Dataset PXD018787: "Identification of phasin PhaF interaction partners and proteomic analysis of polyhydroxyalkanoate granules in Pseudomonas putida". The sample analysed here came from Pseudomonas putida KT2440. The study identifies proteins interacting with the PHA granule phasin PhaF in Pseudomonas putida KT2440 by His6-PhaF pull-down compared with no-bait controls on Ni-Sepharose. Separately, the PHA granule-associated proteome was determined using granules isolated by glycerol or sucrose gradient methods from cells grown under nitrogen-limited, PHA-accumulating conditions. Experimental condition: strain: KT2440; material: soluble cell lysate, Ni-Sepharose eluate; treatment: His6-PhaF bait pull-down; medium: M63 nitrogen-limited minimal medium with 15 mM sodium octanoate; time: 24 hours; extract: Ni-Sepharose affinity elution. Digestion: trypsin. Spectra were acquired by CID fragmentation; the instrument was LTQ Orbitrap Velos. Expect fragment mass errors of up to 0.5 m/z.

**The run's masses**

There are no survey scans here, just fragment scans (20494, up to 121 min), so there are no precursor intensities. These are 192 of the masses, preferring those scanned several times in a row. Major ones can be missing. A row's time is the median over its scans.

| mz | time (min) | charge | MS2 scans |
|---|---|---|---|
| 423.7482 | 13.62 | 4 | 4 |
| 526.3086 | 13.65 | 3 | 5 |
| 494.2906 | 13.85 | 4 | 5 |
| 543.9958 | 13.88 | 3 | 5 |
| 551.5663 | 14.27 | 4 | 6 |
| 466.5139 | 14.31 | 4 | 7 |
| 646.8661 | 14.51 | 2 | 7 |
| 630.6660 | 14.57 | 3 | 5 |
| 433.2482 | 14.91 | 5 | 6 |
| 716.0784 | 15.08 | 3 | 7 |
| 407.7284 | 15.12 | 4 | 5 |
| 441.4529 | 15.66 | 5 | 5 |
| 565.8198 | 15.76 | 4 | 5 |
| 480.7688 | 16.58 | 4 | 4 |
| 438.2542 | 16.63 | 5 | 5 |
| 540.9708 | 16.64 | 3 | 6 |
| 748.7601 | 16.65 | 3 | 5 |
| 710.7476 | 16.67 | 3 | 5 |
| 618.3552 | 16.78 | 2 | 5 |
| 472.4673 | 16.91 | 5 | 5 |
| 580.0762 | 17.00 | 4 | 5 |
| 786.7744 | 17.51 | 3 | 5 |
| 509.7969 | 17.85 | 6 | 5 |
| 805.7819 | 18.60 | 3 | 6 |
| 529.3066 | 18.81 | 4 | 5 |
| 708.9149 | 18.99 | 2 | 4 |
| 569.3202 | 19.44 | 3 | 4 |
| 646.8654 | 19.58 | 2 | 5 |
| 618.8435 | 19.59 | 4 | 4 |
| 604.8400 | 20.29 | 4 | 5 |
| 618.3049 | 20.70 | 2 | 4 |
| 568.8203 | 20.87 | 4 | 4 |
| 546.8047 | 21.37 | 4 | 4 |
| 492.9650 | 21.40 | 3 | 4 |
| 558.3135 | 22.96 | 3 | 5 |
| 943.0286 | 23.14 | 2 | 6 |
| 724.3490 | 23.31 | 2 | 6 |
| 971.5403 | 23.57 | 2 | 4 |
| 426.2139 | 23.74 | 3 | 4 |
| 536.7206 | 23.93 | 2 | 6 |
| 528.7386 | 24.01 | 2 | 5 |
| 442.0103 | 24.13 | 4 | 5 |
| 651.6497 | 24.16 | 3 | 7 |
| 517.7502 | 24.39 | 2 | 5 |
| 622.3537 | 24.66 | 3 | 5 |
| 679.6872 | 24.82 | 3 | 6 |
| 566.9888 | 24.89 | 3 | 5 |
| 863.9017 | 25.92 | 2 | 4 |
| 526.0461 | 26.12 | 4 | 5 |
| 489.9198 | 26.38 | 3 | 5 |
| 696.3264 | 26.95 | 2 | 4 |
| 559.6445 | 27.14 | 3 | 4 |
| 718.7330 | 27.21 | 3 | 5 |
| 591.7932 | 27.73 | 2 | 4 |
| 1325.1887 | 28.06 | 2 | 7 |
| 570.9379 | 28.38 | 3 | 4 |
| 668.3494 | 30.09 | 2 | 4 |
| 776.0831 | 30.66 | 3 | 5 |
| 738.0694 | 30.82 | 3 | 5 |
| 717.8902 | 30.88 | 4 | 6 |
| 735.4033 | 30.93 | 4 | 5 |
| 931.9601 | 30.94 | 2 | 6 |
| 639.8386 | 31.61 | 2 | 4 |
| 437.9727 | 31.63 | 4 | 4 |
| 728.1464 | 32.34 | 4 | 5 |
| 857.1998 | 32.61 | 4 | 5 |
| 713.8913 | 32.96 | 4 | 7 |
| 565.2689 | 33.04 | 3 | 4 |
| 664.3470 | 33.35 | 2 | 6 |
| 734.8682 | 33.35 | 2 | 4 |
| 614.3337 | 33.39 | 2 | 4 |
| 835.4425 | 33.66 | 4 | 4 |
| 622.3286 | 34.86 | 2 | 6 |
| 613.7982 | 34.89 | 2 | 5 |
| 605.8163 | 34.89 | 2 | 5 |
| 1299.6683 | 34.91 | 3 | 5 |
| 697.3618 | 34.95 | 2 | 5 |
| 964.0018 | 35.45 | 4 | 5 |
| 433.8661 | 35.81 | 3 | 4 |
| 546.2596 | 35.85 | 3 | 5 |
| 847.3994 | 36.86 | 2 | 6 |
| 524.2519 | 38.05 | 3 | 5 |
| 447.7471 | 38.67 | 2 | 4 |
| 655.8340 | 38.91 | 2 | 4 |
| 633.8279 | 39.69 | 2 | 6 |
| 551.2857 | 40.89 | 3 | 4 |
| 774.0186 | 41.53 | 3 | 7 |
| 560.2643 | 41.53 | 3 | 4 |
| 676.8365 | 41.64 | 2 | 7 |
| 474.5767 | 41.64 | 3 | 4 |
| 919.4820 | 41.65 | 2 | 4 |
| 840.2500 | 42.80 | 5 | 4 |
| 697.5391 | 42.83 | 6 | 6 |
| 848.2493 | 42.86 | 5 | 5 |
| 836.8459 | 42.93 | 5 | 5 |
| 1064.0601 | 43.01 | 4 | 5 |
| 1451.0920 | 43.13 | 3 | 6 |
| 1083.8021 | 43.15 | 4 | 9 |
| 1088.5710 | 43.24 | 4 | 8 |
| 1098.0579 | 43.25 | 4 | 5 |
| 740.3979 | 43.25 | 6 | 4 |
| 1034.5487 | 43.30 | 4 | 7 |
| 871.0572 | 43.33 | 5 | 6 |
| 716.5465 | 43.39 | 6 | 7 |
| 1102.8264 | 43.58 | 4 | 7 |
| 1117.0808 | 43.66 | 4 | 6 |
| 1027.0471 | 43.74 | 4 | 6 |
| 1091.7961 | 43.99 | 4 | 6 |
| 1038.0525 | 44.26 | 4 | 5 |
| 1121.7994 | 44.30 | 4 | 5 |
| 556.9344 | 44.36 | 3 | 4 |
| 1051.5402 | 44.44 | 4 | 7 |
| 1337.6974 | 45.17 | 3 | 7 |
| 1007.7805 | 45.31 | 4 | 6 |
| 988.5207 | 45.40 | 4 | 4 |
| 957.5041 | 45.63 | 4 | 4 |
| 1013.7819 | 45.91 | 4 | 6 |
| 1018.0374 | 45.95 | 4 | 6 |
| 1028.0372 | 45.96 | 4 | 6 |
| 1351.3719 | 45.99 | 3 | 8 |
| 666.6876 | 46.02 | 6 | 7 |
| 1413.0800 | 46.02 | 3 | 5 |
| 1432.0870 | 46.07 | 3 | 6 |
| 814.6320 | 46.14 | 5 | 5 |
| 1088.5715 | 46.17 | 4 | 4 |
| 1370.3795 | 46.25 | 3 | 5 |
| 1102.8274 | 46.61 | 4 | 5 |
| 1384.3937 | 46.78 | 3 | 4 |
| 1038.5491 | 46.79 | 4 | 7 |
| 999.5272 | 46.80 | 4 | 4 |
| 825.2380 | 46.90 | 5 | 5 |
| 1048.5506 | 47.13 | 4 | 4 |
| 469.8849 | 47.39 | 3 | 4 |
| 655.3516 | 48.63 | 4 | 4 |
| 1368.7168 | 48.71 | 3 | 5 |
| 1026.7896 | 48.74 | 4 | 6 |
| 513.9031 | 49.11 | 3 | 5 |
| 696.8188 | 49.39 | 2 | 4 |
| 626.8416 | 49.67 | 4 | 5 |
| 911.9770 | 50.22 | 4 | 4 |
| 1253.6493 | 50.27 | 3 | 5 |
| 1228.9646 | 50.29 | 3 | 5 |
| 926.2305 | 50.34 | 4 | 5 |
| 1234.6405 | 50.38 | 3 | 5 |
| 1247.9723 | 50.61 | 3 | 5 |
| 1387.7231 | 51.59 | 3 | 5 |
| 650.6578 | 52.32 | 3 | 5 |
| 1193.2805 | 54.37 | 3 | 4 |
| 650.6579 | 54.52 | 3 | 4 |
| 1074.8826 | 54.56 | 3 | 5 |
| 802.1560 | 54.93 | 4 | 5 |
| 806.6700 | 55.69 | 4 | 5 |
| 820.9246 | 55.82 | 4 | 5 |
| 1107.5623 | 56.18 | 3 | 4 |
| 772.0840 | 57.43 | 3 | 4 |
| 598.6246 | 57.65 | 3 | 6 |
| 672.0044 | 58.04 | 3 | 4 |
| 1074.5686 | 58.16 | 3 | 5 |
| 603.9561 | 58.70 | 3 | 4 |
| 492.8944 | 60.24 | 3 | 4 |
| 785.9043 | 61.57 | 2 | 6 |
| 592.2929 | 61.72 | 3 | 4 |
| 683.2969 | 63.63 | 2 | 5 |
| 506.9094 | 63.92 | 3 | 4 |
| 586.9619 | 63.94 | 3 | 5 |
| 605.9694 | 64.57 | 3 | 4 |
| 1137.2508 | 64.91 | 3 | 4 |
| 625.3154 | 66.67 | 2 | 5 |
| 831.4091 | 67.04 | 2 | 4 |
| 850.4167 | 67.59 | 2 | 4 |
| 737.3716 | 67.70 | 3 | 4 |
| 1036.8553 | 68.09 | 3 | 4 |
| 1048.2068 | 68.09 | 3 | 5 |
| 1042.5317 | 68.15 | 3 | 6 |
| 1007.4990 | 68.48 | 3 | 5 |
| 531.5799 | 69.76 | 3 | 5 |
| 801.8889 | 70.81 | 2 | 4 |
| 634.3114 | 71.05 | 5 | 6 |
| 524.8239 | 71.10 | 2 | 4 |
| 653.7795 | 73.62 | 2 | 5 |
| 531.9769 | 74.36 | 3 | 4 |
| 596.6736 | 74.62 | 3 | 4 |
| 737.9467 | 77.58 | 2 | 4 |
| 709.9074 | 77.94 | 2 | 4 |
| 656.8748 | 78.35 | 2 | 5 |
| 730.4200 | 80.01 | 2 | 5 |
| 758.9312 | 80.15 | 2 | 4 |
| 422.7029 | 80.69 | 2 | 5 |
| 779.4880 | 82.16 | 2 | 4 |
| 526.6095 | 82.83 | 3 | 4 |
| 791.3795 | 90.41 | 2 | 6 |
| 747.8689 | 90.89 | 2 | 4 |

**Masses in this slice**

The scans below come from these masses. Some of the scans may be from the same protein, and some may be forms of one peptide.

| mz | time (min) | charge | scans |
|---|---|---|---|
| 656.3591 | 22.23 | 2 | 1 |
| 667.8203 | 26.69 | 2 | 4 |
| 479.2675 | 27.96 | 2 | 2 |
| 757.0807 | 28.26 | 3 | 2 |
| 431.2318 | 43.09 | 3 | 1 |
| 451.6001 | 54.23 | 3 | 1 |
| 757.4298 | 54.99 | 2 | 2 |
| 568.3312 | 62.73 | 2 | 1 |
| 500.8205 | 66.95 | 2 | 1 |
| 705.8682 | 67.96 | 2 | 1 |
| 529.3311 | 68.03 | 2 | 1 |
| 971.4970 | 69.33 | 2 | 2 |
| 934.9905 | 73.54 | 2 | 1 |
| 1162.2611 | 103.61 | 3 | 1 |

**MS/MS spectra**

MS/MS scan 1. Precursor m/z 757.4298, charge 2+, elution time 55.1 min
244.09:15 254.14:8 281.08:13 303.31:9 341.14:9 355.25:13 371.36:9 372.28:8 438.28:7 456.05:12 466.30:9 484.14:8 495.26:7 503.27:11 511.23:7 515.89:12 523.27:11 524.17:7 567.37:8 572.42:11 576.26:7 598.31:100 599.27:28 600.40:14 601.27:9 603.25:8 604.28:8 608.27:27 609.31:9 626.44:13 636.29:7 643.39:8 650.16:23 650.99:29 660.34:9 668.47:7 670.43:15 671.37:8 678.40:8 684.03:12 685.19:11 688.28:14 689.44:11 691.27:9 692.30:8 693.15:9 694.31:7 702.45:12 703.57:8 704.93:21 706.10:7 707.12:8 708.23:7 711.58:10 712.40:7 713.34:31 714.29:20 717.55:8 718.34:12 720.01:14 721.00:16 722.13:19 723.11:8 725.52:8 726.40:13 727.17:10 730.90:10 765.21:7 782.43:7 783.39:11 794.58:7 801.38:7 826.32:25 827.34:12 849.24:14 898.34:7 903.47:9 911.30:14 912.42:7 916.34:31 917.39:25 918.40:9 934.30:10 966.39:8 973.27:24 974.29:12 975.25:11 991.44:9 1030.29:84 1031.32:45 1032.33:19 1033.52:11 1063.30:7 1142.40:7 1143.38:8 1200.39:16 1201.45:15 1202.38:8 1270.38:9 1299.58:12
Ions assigned: 244.09 -> y2; 466.30 -> b5-H2O; 484.14 -> b5; 515.89 -> y9²⁺; 523.27 -> b6-H2O; 572.42 -> y10²⁺; 598.31 -> y5; 599.27 -> y5 13C; 688.28 -> b7; 713.34 -> y6; 783.39 -> b8-H2O; 801.38 -> b8; 826.32 -> y7; 827.34 -> y7 13C; 898.34 -> b9-H2O; 916.34 -> b9; 973.27 -> y8; 974.29 -> y8 13C; 1030.29 -> y9; 1031.32 -> y9 13C; 1142.40 -> b11; 1143.38 -> y10; 1200.39 -> y11; 1201.45 -> y11 13C; 1270.38 -> b12; 1299.58 -> y12
Match: TLVGIGFLDPEKPK (99%)
Protein: tRNA (cytidine/uridine-2'-O-)-methyltransferase TrmJ (trmJ, Q88PL1)

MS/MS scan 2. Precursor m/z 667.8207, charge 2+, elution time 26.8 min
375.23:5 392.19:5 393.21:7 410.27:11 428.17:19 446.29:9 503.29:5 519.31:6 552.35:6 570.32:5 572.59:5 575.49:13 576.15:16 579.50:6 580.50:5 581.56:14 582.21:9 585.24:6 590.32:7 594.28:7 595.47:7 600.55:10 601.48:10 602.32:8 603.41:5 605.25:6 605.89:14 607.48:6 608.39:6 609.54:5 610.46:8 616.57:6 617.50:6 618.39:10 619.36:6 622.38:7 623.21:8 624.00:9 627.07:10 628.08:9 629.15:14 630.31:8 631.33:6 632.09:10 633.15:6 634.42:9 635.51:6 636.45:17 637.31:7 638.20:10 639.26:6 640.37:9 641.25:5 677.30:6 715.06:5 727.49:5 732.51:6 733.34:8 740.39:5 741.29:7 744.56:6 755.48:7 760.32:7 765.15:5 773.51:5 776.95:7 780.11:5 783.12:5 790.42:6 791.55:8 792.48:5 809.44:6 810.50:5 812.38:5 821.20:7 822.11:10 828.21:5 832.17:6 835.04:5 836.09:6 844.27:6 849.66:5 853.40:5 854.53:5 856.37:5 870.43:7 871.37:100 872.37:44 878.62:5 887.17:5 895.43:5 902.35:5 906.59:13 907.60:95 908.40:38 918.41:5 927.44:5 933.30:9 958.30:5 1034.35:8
Ions assigned: none
Match: unassigned

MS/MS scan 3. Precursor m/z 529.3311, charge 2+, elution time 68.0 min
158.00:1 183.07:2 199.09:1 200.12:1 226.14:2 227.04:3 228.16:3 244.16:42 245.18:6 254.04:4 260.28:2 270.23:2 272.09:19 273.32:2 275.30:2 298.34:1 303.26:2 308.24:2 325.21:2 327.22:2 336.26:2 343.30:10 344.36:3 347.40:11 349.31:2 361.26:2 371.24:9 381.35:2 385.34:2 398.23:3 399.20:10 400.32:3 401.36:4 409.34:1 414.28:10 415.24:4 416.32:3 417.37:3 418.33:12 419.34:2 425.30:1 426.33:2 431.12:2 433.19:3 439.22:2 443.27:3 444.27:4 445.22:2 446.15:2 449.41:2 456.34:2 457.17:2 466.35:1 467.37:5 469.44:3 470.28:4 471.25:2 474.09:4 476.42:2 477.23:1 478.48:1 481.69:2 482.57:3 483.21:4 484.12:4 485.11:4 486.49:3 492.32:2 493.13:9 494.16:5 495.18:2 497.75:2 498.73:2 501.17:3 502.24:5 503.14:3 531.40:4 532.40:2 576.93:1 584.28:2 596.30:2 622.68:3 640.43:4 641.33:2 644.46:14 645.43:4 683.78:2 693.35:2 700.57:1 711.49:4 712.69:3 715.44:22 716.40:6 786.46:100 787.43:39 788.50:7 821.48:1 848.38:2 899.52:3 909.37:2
Ions assigned: 244.16 -> a2; 272.09 -> b2; 325.21 -> b3-H2O; 343.30 -> b3; 347.40 -> y3; 414.28 -> b4; 418.33 -> y4; 419.34 -> y4 13C; 531.40 -> y5; 532.40 -> y5 13C; 640.43 -> b6; 641.33 -> b6 13C; 644.46 -> y6; 645.43 -> y6 13C; 711.49 -> b7; 715.44 -> y7; 716.40 -> y7 13C; 786.46 -> y8; 787.43 -> y8 13C; 899.52 -> y9
Match: [+57.0215]-TLAALLASLK (65%)
Protein: Transcriptional regulator, TetR family (PP_5006, Q88D22), if the peptide is right

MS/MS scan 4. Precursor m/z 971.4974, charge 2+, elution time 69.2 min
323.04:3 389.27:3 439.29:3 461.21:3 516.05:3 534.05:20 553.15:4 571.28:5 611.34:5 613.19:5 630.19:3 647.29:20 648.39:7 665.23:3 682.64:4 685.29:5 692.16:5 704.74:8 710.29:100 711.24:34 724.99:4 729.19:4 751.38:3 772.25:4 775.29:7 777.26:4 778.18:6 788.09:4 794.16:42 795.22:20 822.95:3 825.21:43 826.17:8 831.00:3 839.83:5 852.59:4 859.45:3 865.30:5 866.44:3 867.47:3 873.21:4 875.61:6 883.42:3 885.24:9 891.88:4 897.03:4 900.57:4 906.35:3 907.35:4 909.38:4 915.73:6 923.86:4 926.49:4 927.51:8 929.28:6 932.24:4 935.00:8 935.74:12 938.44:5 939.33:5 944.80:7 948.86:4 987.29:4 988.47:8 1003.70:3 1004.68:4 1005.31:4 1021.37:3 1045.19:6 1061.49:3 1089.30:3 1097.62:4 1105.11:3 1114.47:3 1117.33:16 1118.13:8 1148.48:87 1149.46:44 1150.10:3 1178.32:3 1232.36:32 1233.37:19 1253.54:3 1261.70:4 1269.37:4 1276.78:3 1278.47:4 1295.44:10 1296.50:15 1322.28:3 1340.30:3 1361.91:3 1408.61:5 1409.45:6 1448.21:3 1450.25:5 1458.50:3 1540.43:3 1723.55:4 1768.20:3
Ions assigned: 534.05 -> b4; 613.19 -> y5; 647.29 -> b5; 692.16 -> y6-H2O; 710.29 -> y6; 711.24 -> y6 13C; 794.16 -> b6; 795.22 -> b6 13C; 825.21 -> y7; 826.17 -> y7 13C; 873.21 -> b7-H2O; 938.44 -> y8; 1117.33 -> b9; 1118.13 -> b9 13C; 1148.48 -> y10; 1149.46 -> y10 13C; 1232.36 -> b10; 1233.37 -> b10 13C; 1278.47 -> y11-NH3; 1295.44 -> y11
Match: [+57.0215]-FEEALM[+15.9949]PLLDPPLEVR (70%)
Protein: Transcriptional regulator, TetR family (PP_5006, Q88D22), if the peptide is right

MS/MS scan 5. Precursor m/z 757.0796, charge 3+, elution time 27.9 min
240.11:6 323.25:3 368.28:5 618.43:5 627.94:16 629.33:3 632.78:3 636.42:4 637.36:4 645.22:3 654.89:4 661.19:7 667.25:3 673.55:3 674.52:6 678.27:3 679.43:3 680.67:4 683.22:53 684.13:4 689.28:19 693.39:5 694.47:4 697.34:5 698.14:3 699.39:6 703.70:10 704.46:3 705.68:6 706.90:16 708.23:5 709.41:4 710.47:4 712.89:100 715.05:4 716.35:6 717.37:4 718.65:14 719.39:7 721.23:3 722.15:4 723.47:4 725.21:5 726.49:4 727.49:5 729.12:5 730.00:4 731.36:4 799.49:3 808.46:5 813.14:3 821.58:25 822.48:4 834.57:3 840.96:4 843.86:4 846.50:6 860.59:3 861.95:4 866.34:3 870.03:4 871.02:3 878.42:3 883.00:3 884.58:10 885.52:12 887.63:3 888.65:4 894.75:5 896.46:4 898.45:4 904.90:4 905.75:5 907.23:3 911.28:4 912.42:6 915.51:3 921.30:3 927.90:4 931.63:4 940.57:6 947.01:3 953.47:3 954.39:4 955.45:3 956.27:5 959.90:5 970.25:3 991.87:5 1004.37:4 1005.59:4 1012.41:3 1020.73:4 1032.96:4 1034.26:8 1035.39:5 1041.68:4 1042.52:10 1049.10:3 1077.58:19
Ions assigned: none
Match: no reliable match

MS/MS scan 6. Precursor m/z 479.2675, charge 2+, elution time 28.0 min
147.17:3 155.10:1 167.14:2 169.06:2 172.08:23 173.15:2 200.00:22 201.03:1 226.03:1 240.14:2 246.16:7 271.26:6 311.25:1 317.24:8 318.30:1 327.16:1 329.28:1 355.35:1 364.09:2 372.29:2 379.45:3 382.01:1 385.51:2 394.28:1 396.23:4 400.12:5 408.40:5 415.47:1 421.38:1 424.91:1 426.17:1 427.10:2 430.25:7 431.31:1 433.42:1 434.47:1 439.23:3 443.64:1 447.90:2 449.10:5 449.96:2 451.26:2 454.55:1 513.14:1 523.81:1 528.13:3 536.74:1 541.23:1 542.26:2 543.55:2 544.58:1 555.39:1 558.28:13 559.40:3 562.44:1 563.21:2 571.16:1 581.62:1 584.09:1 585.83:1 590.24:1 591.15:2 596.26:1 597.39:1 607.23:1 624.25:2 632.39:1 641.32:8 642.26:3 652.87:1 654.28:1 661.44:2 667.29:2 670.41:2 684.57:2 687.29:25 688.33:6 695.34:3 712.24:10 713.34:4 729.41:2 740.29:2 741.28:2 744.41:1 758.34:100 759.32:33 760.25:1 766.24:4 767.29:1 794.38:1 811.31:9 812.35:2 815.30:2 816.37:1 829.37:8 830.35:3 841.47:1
Ions assigned: 147.17 -> y1; 172.08 -> a2; 200.00 -> b2; 246.16 -> y2; 317.24 -> y3; 400.12 -> b4; 430.25 -> y4; 431.31 -> y4 13C; 528.13 -> b5; 558.28 -> y5; 559.40 -> y5 13C; 641.32 -> b6; 642.26 -> b6 13C; 687.29 -> y6; 688.33 -> y6 13C; 695.34 -> b7-NH3; 712.24 -> b7; 713.34 -> b7 13C; 758.34 -> y7; 759.32 -> y7 13C; 811.31 -> b8; 829.37 -> y8; 830.35 -> y8 13C
Match: [+57.0215]-AAAEQLAVK (80%)
Protein: Transcriptional regulator, TetR family (PP_5006, Q88D22), if the peptide is right

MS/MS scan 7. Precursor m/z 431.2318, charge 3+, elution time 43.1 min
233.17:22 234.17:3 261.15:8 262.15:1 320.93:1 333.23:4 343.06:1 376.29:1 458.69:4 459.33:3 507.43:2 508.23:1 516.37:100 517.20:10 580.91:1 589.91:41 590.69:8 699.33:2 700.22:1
Ions assigned: 516.37 -> y4; 517.20 -> y4 13C
Match: QEIEFEQKLK (60%)
Protein: MvaT DNA-binding domain-containing protein (Pput_2960, A5W4M8), if the peptide is right

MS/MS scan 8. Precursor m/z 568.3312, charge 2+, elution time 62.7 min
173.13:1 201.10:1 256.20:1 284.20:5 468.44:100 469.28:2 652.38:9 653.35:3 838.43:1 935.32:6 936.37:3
Ions assigned: 173.13 -> a2; 201.10 -> b2; 468.44 -> y8²⁺; 652.38 -> y6; 653.35 -> y6 13C; 838.43 -> y7; 935.32 -> y8; 936.37 -> y8 13C
Match: SIPWPLIGPR (85%)
Protein: tRNA (cytidine/uridine-2'-O-)-methyltransferase TrmJ (trmJ, Q88PL1)

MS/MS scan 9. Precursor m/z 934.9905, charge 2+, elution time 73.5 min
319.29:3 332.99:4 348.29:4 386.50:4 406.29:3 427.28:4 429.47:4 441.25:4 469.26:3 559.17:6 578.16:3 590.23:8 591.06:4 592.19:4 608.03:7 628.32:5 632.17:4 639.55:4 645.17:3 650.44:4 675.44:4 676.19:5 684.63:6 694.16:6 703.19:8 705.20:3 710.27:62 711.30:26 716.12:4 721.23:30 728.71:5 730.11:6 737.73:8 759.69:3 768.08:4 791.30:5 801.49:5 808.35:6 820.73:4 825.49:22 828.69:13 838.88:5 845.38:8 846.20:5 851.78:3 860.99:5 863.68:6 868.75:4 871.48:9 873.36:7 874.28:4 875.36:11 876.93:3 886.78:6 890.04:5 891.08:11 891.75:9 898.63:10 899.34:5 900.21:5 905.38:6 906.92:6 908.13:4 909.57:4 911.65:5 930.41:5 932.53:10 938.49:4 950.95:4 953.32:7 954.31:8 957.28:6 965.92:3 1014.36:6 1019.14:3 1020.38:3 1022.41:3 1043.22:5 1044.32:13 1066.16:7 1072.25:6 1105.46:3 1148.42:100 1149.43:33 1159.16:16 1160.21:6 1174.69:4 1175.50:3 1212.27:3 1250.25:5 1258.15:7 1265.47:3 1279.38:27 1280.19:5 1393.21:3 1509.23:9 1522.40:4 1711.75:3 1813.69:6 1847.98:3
Ions assigned: 590.23 -> b5; 591.06 -> b5 13C; 703.19 -> b6-H2O; 710.27 -> y6; 711.30 -> y6 13C; 721.23 -> b6; 808.35 -> y7-NH3; 825.49 -> y7; 938.49 -> y8; 1044.32 -> b9; 1148.42 -> y10; 1149.43 -> y10 13C; 1159.16 -> b10; 1160.21 -> b10 13C; 1279.38 -> y11; 1280.19 -> y11 13C
Match: FEEALMPLLDPPLEVR (99%)
Protein: Transcriptional regulator, TetR family (PP_5006, Q88D22)

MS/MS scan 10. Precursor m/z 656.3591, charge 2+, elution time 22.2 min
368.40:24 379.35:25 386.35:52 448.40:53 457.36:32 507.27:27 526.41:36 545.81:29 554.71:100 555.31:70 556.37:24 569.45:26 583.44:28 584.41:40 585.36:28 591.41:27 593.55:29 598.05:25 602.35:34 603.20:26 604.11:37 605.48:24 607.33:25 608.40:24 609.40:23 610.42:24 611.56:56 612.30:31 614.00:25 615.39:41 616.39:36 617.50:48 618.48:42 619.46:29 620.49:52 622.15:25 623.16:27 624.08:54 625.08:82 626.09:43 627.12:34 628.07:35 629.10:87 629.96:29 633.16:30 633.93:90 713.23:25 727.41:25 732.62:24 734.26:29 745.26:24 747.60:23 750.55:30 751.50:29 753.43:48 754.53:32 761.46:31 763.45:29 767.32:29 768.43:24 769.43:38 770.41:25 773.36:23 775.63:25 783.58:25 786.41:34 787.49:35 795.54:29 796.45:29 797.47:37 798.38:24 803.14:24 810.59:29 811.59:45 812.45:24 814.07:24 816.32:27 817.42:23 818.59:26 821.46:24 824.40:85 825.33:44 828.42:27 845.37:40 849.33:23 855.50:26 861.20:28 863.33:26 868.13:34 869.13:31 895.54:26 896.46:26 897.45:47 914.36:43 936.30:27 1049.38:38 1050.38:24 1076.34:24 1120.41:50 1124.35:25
Ions assigned: none
Match: none found

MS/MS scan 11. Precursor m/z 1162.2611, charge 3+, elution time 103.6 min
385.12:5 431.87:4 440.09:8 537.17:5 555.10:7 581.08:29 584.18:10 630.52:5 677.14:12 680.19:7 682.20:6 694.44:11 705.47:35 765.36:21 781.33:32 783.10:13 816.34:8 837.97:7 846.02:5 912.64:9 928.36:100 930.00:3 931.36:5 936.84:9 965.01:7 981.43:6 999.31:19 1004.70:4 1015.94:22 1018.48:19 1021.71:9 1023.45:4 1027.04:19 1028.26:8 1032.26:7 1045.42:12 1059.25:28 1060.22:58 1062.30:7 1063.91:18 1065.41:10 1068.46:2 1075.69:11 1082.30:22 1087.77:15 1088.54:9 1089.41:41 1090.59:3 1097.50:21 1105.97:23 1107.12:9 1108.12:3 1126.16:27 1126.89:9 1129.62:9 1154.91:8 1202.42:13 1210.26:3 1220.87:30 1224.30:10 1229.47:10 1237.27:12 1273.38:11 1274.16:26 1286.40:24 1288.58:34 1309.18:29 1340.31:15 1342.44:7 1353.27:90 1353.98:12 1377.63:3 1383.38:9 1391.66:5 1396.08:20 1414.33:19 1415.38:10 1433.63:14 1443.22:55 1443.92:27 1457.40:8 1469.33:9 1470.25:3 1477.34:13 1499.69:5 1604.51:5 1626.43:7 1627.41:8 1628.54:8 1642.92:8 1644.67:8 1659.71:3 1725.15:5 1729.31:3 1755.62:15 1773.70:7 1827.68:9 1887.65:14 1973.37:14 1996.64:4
Ions assigned: 581.08 -> y4; 677.14 -> y5-NH3; 781.33 -> y6; 816.34 -> b8; 928.36 -> y7; 999.31 -> b19²⁺; 1045.42 -> b10; 1059.25 -> y8; 1105.97 -> b21²⁺; 1229.47 -> b12; 1273.38 -> y10; 1286.40 -> b13; 1396.08 -> b26²⁺; 1414.33 -> b14; 1415.38 -> b14 13C; 1443.22 -> b27-H2O²⁺; 1755.62 -> b17
Match: SQGLVESDTQALGQLVEQITLTLMFSLDYQR selected as M+1 (70%)
Protein: Transcriptional regulator, TetR family (PP_5006, Q88D22), if the peptide is right

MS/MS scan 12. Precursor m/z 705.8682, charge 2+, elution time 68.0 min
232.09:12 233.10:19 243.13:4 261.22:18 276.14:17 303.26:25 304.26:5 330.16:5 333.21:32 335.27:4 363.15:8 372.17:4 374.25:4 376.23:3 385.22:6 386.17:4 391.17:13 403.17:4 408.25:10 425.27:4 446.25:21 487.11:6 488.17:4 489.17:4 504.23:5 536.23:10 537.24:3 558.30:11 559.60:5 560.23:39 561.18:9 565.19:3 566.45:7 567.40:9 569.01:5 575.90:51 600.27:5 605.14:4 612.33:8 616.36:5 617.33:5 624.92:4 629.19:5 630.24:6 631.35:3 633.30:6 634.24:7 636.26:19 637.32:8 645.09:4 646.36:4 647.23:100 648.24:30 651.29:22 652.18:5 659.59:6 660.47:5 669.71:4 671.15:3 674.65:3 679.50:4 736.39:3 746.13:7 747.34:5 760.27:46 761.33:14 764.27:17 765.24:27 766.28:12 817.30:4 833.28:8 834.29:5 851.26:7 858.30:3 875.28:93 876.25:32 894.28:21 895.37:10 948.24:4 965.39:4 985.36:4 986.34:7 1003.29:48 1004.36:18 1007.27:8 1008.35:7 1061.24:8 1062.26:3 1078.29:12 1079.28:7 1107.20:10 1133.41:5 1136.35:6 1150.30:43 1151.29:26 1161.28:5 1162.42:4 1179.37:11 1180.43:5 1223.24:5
Ions assigned: 232.09 -> y2; 233.10 -> a2; 243.13 -> b2-H2O; 261.22 -> b2; 333.21 -> y3; 408.25 -> b3; 446.25 -> y4; 536.23 -> b4; 537.24 -> b4 13C; 560.23 -> y5; 561.18 -> y5 13C; 575.90 -> y10²⁺; 629.19 -> y6-H2O; 630.24 -> y6-NH3; 633.30 -> b5-H2O; 634.24 -> b5-NH3; 647.23 -> y6; 648.24 -> y6 13C; 651.29 -> b5; 652.18 -> b5 13C; 760.27 -> y7; 761.33 -> y7 13C; 764.27 -> b6; 833.28 -> b7-H2O; 851.26 -> b7; 858.30 -> y8-NH3; 875.28 -> y8; 876.25 -> y8 13C; 965.39 -> b8; 985.36 -> y9-H2O; 1003.29 -> y9; 1004.36 -> y9 13C; 1078.29 -> b9; 1079.28 -> b9 13C; 1150.30 -> y10; 1151.29 -> y10 13C; 1179.37 -> b10; 1180.43 -> b10 13C
Match: FLFQDLSNLTGR (99%)
Protein: Transcriptional regulator, TetR family (PP_5006, Q88D22)

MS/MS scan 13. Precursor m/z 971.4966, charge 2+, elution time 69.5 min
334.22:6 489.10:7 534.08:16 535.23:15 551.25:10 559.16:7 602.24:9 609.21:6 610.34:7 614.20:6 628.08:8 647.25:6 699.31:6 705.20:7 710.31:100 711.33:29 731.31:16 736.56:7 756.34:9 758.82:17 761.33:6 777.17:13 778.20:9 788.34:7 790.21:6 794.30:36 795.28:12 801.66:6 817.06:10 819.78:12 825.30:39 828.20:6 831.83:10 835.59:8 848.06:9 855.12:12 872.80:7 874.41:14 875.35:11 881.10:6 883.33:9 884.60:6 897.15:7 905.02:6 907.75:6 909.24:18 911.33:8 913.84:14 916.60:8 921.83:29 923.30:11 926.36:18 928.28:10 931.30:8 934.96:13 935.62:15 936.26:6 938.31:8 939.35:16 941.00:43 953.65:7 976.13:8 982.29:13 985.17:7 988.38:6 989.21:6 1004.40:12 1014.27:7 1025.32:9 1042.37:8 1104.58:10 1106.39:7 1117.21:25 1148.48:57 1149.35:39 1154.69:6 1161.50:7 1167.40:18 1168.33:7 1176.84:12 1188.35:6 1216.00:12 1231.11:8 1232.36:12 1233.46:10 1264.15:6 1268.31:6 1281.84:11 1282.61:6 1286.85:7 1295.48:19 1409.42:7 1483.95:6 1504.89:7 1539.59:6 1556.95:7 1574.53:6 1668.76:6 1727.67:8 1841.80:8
Relative to scan 9, this peptide measures about 73.01 Da heavier. Shared peaks include that scan's y6, y7, y8 and y10. Moved by the same mass: scan 9's b6 to 794.30, b9 to 1117.21, b10 to 1232.36.
Ions assigned: 534.08 -> b4; 647.25 -> b5; 710.31 -> y6; 711.33 -> y6 13C; 794.30 -> b6; 795.28 -> b6 13C; 825.30 -> y7; 938.31 -> y8; 1004.40 -> b8; 1117.21 -> b9; 1148.48 -> y10; 1149.35 -> y10 13C; 1232.36 -> b10; 1233.46 -> b10 13C; 1295.48 -> y11; 1539.59 -> b13; 1668.76 -> b14
Match: [+57.0215]-FEEALM[+15.9949]PLLDPPLEVR (65%) or FE[+57.0215]EALM[+15.9949]PLLDPPLEVR (5%)
These differ only in where the modification sits.
Protein: Transcriptional regulator, TetR family (PP_5006, Q88D22), if the peptide is right

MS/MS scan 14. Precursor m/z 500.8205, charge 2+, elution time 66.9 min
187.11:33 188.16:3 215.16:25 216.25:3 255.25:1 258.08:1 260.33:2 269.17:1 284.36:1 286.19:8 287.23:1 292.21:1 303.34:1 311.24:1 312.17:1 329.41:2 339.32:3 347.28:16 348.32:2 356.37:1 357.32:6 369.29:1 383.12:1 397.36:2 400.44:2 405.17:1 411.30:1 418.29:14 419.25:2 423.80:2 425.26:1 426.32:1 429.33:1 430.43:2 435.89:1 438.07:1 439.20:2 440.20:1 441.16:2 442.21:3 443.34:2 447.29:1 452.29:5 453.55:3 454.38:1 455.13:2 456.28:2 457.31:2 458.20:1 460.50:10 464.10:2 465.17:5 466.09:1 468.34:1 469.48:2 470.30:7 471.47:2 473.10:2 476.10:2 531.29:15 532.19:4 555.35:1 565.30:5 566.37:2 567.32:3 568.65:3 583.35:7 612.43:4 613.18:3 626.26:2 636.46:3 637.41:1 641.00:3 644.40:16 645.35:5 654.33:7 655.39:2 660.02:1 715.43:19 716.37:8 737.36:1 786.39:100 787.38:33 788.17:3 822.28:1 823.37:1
Ions assigned: 187.11 -> a2; 215.16 -> b2; 260.33 -> y2; 286.19 -> b3; 339.32 -> b4-H2O; 347.28 -> y3; 357.32 -> b4; 418.29 -> y4; 419.25 -> y4 13C; 452.29 -> b5-H2O; 470.30 -> b5; 471.47 -> b5 13C; 531.29 -> y5; 532.19 -> y5 13C; 565.30 -> b6-H2O; 566.37 -> b6-H2O 13C; 583.35 -> b6; 636.46 -> b7-H2O; 637.41 -> b7-H2O 13C; 644.40 -> y6; 645.35 -> y6 13C; 654.33 -> b7; 655.39 -> b7 13C; 715.43 -> y7; 716.37 -> y7 13C; 786.39 -> y8; 787.38 -> y8 13C
Match: TLAALLASLK (99%)
Protein: Transcriptional regulator, TetR family (PP_5006, Q88D22)

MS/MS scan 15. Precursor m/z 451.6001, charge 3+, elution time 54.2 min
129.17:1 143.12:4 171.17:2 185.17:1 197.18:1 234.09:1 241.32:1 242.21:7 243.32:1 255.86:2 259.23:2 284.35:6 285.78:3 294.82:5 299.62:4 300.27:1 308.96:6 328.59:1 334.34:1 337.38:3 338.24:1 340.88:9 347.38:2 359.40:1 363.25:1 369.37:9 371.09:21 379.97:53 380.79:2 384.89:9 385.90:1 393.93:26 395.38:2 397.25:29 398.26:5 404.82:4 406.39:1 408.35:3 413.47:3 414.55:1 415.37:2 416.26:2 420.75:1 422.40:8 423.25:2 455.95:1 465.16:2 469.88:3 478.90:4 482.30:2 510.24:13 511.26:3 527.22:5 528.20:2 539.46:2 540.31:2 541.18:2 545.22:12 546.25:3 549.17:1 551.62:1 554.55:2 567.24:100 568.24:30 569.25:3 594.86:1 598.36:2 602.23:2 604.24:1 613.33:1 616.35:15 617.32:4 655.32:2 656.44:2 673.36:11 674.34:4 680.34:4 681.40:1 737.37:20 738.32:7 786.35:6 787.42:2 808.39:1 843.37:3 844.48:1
Ions assigned: 143.12 -> a2; 171.17 -> b2; 340.88 -> b7²⁺; 371.09 -> y3-H2O; 384.89 -> y6-H2O²⁺; 393.93 -> y6²⁺; 404.82 -> b8²⁺; 527.22 -> y4-H2O; 528.20 -> y4-H2O 13C; 545.22 -> y4; 546.25 -> y4 13C; 567.24 -> b6; 568.24 -> b6 13C; 673.36 -> y5; 674.34 -> y5 13C; 680.34 -> b7; 681.40 -> b7 13C; 786.35 -> y6; 787.42 -> y6 13C
Match: AVDPALLQRIEK (95%)
Protein: ImpA N-terminal domain-containing protein (PP_2626, Q88JM3)

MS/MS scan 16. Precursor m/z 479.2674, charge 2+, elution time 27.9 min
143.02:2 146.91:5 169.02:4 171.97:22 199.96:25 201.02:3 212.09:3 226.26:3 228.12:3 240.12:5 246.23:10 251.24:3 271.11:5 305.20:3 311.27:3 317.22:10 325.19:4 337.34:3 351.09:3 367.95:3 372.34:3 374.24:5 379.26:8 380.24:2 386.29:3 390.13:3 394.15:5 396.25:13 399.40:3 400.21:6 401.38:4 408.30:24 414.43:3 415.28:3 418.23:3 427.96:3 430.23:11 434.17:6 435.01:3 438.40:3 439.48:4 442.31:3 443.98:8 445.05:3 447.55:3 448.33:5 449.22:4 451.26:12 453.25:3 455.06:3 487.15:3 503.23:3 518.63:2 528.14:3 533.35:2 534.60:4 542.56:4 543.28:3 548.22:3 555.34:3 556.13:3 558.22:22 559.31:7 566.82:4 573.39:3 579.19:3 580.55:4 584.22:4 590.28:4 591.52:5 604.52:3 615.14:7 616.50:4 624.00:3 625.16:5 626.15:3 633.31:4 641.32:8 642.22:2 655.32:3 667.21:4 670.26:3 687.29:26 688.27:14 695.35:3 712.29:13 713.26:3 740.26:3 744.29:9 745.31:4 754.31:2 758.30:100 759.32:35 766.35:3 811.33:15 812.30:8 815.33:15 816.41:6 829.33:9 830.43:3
Ions assigned: 171.97 -> a2; 199.96 -> b2; 246.23 -> y2; 271.11 -> b3; 317.22 -> y3; 400.21 -> b4; 430.23 -> y4; 528.14 -> b5; 558.22 -> y5; 559.31 -> y5 13C; 641.32 -> b6; 642.22 -> b6 13C; 687.29 -> y6; 688.27 -> y6 13C; 712.29 -> b7; 713.26 -> b7 13C; 758.30 -> y7; 759.32 -> y7 13C; 811.33 -> b8; 829.33 -> y8; 830.43 -> y8 13C
Match: [+57.0215]-AAAEQLAVK (70%)
Protein: Transcriptional regulator, TetR family (PP_5006, Q88D22), if the peptide is right

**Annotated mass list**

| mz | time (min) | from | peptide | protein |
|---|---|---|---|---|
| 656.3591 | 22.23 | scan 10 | unknown | - |
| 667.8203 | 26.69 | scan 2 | unknown | - |
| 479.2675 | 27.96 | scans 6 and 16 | [+57.0215]-AAAEQLAVK (uncertain) | Transcriptional regulator, TetR family (Q88D22), if the peptide is right |
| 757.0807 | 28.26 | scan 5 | unknown | - |
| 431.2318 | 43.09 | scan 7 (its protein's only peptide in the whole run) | QEIEFEQKLK (uncertain) | MvaT DNA-binding domain-containing protein (A5W4M8), if the peptide is right (rests on one peptide) |
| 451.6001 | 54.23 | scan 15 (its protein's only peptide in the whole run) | AVDPALLQRIEK | ImpA N-terminal domain-containing protein (Q88JM3) (rests on one peptide) |
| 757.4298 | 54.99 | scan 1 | TLVGIGFLDPEKPK | trmJ |
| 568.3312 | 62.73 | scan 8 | SIPWPLIGPR | trmJ |
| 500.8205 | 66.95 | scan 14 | TLAALLASLK | Transcriptional regulator, TetR family (Q88D22) |
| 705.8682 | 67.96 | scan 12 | FLFQDLSNLTGR | Transcriptional regulator, TetR family (Q88D22) |
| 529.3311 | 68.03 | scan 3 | [+57.0215]-TLAALLASLK (uncertain) | Transcriptional regulator, TetR family (Q88D22), if the peptide is right |
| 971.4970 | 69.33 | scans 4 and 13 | [+57.0215]-FEEALM[+15.9949]PLLDPPLEVR (uncertain) | Transcriptional regulator, TetR family (Q88D22), if the peptide is right |
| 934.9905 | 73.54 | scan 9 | FEEALMPLLDPPLEVR | Transcriptional regulator, TetR family (Q88D22) |
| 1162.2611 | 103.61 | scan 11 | SQGLVESDTQALGQLVEQITLTLMFSLDYQR selected as M+1 (uncertain) | Transcriptional regulator, TetR family (Q88D22), if the peptide is right |

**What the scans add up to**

- Scans 1 and 8: 2 peptides of tRNA (cytidine/uridine-2'-O-)-methyltransferase TrmJ (trmJ, Q88PL1). These scans cover residues 85-94 and 195-208 of its 251 residues.
- Scans 9, 12 and 14: 3 peptides of Transcriptional regulator, TetR family (PP_5006, Q88D22). These scans cover residues 57-72, 94-105 and 123-132 of its 204 residues. Scans 3, 4, 6, 11, 13 and 16 may belong here too.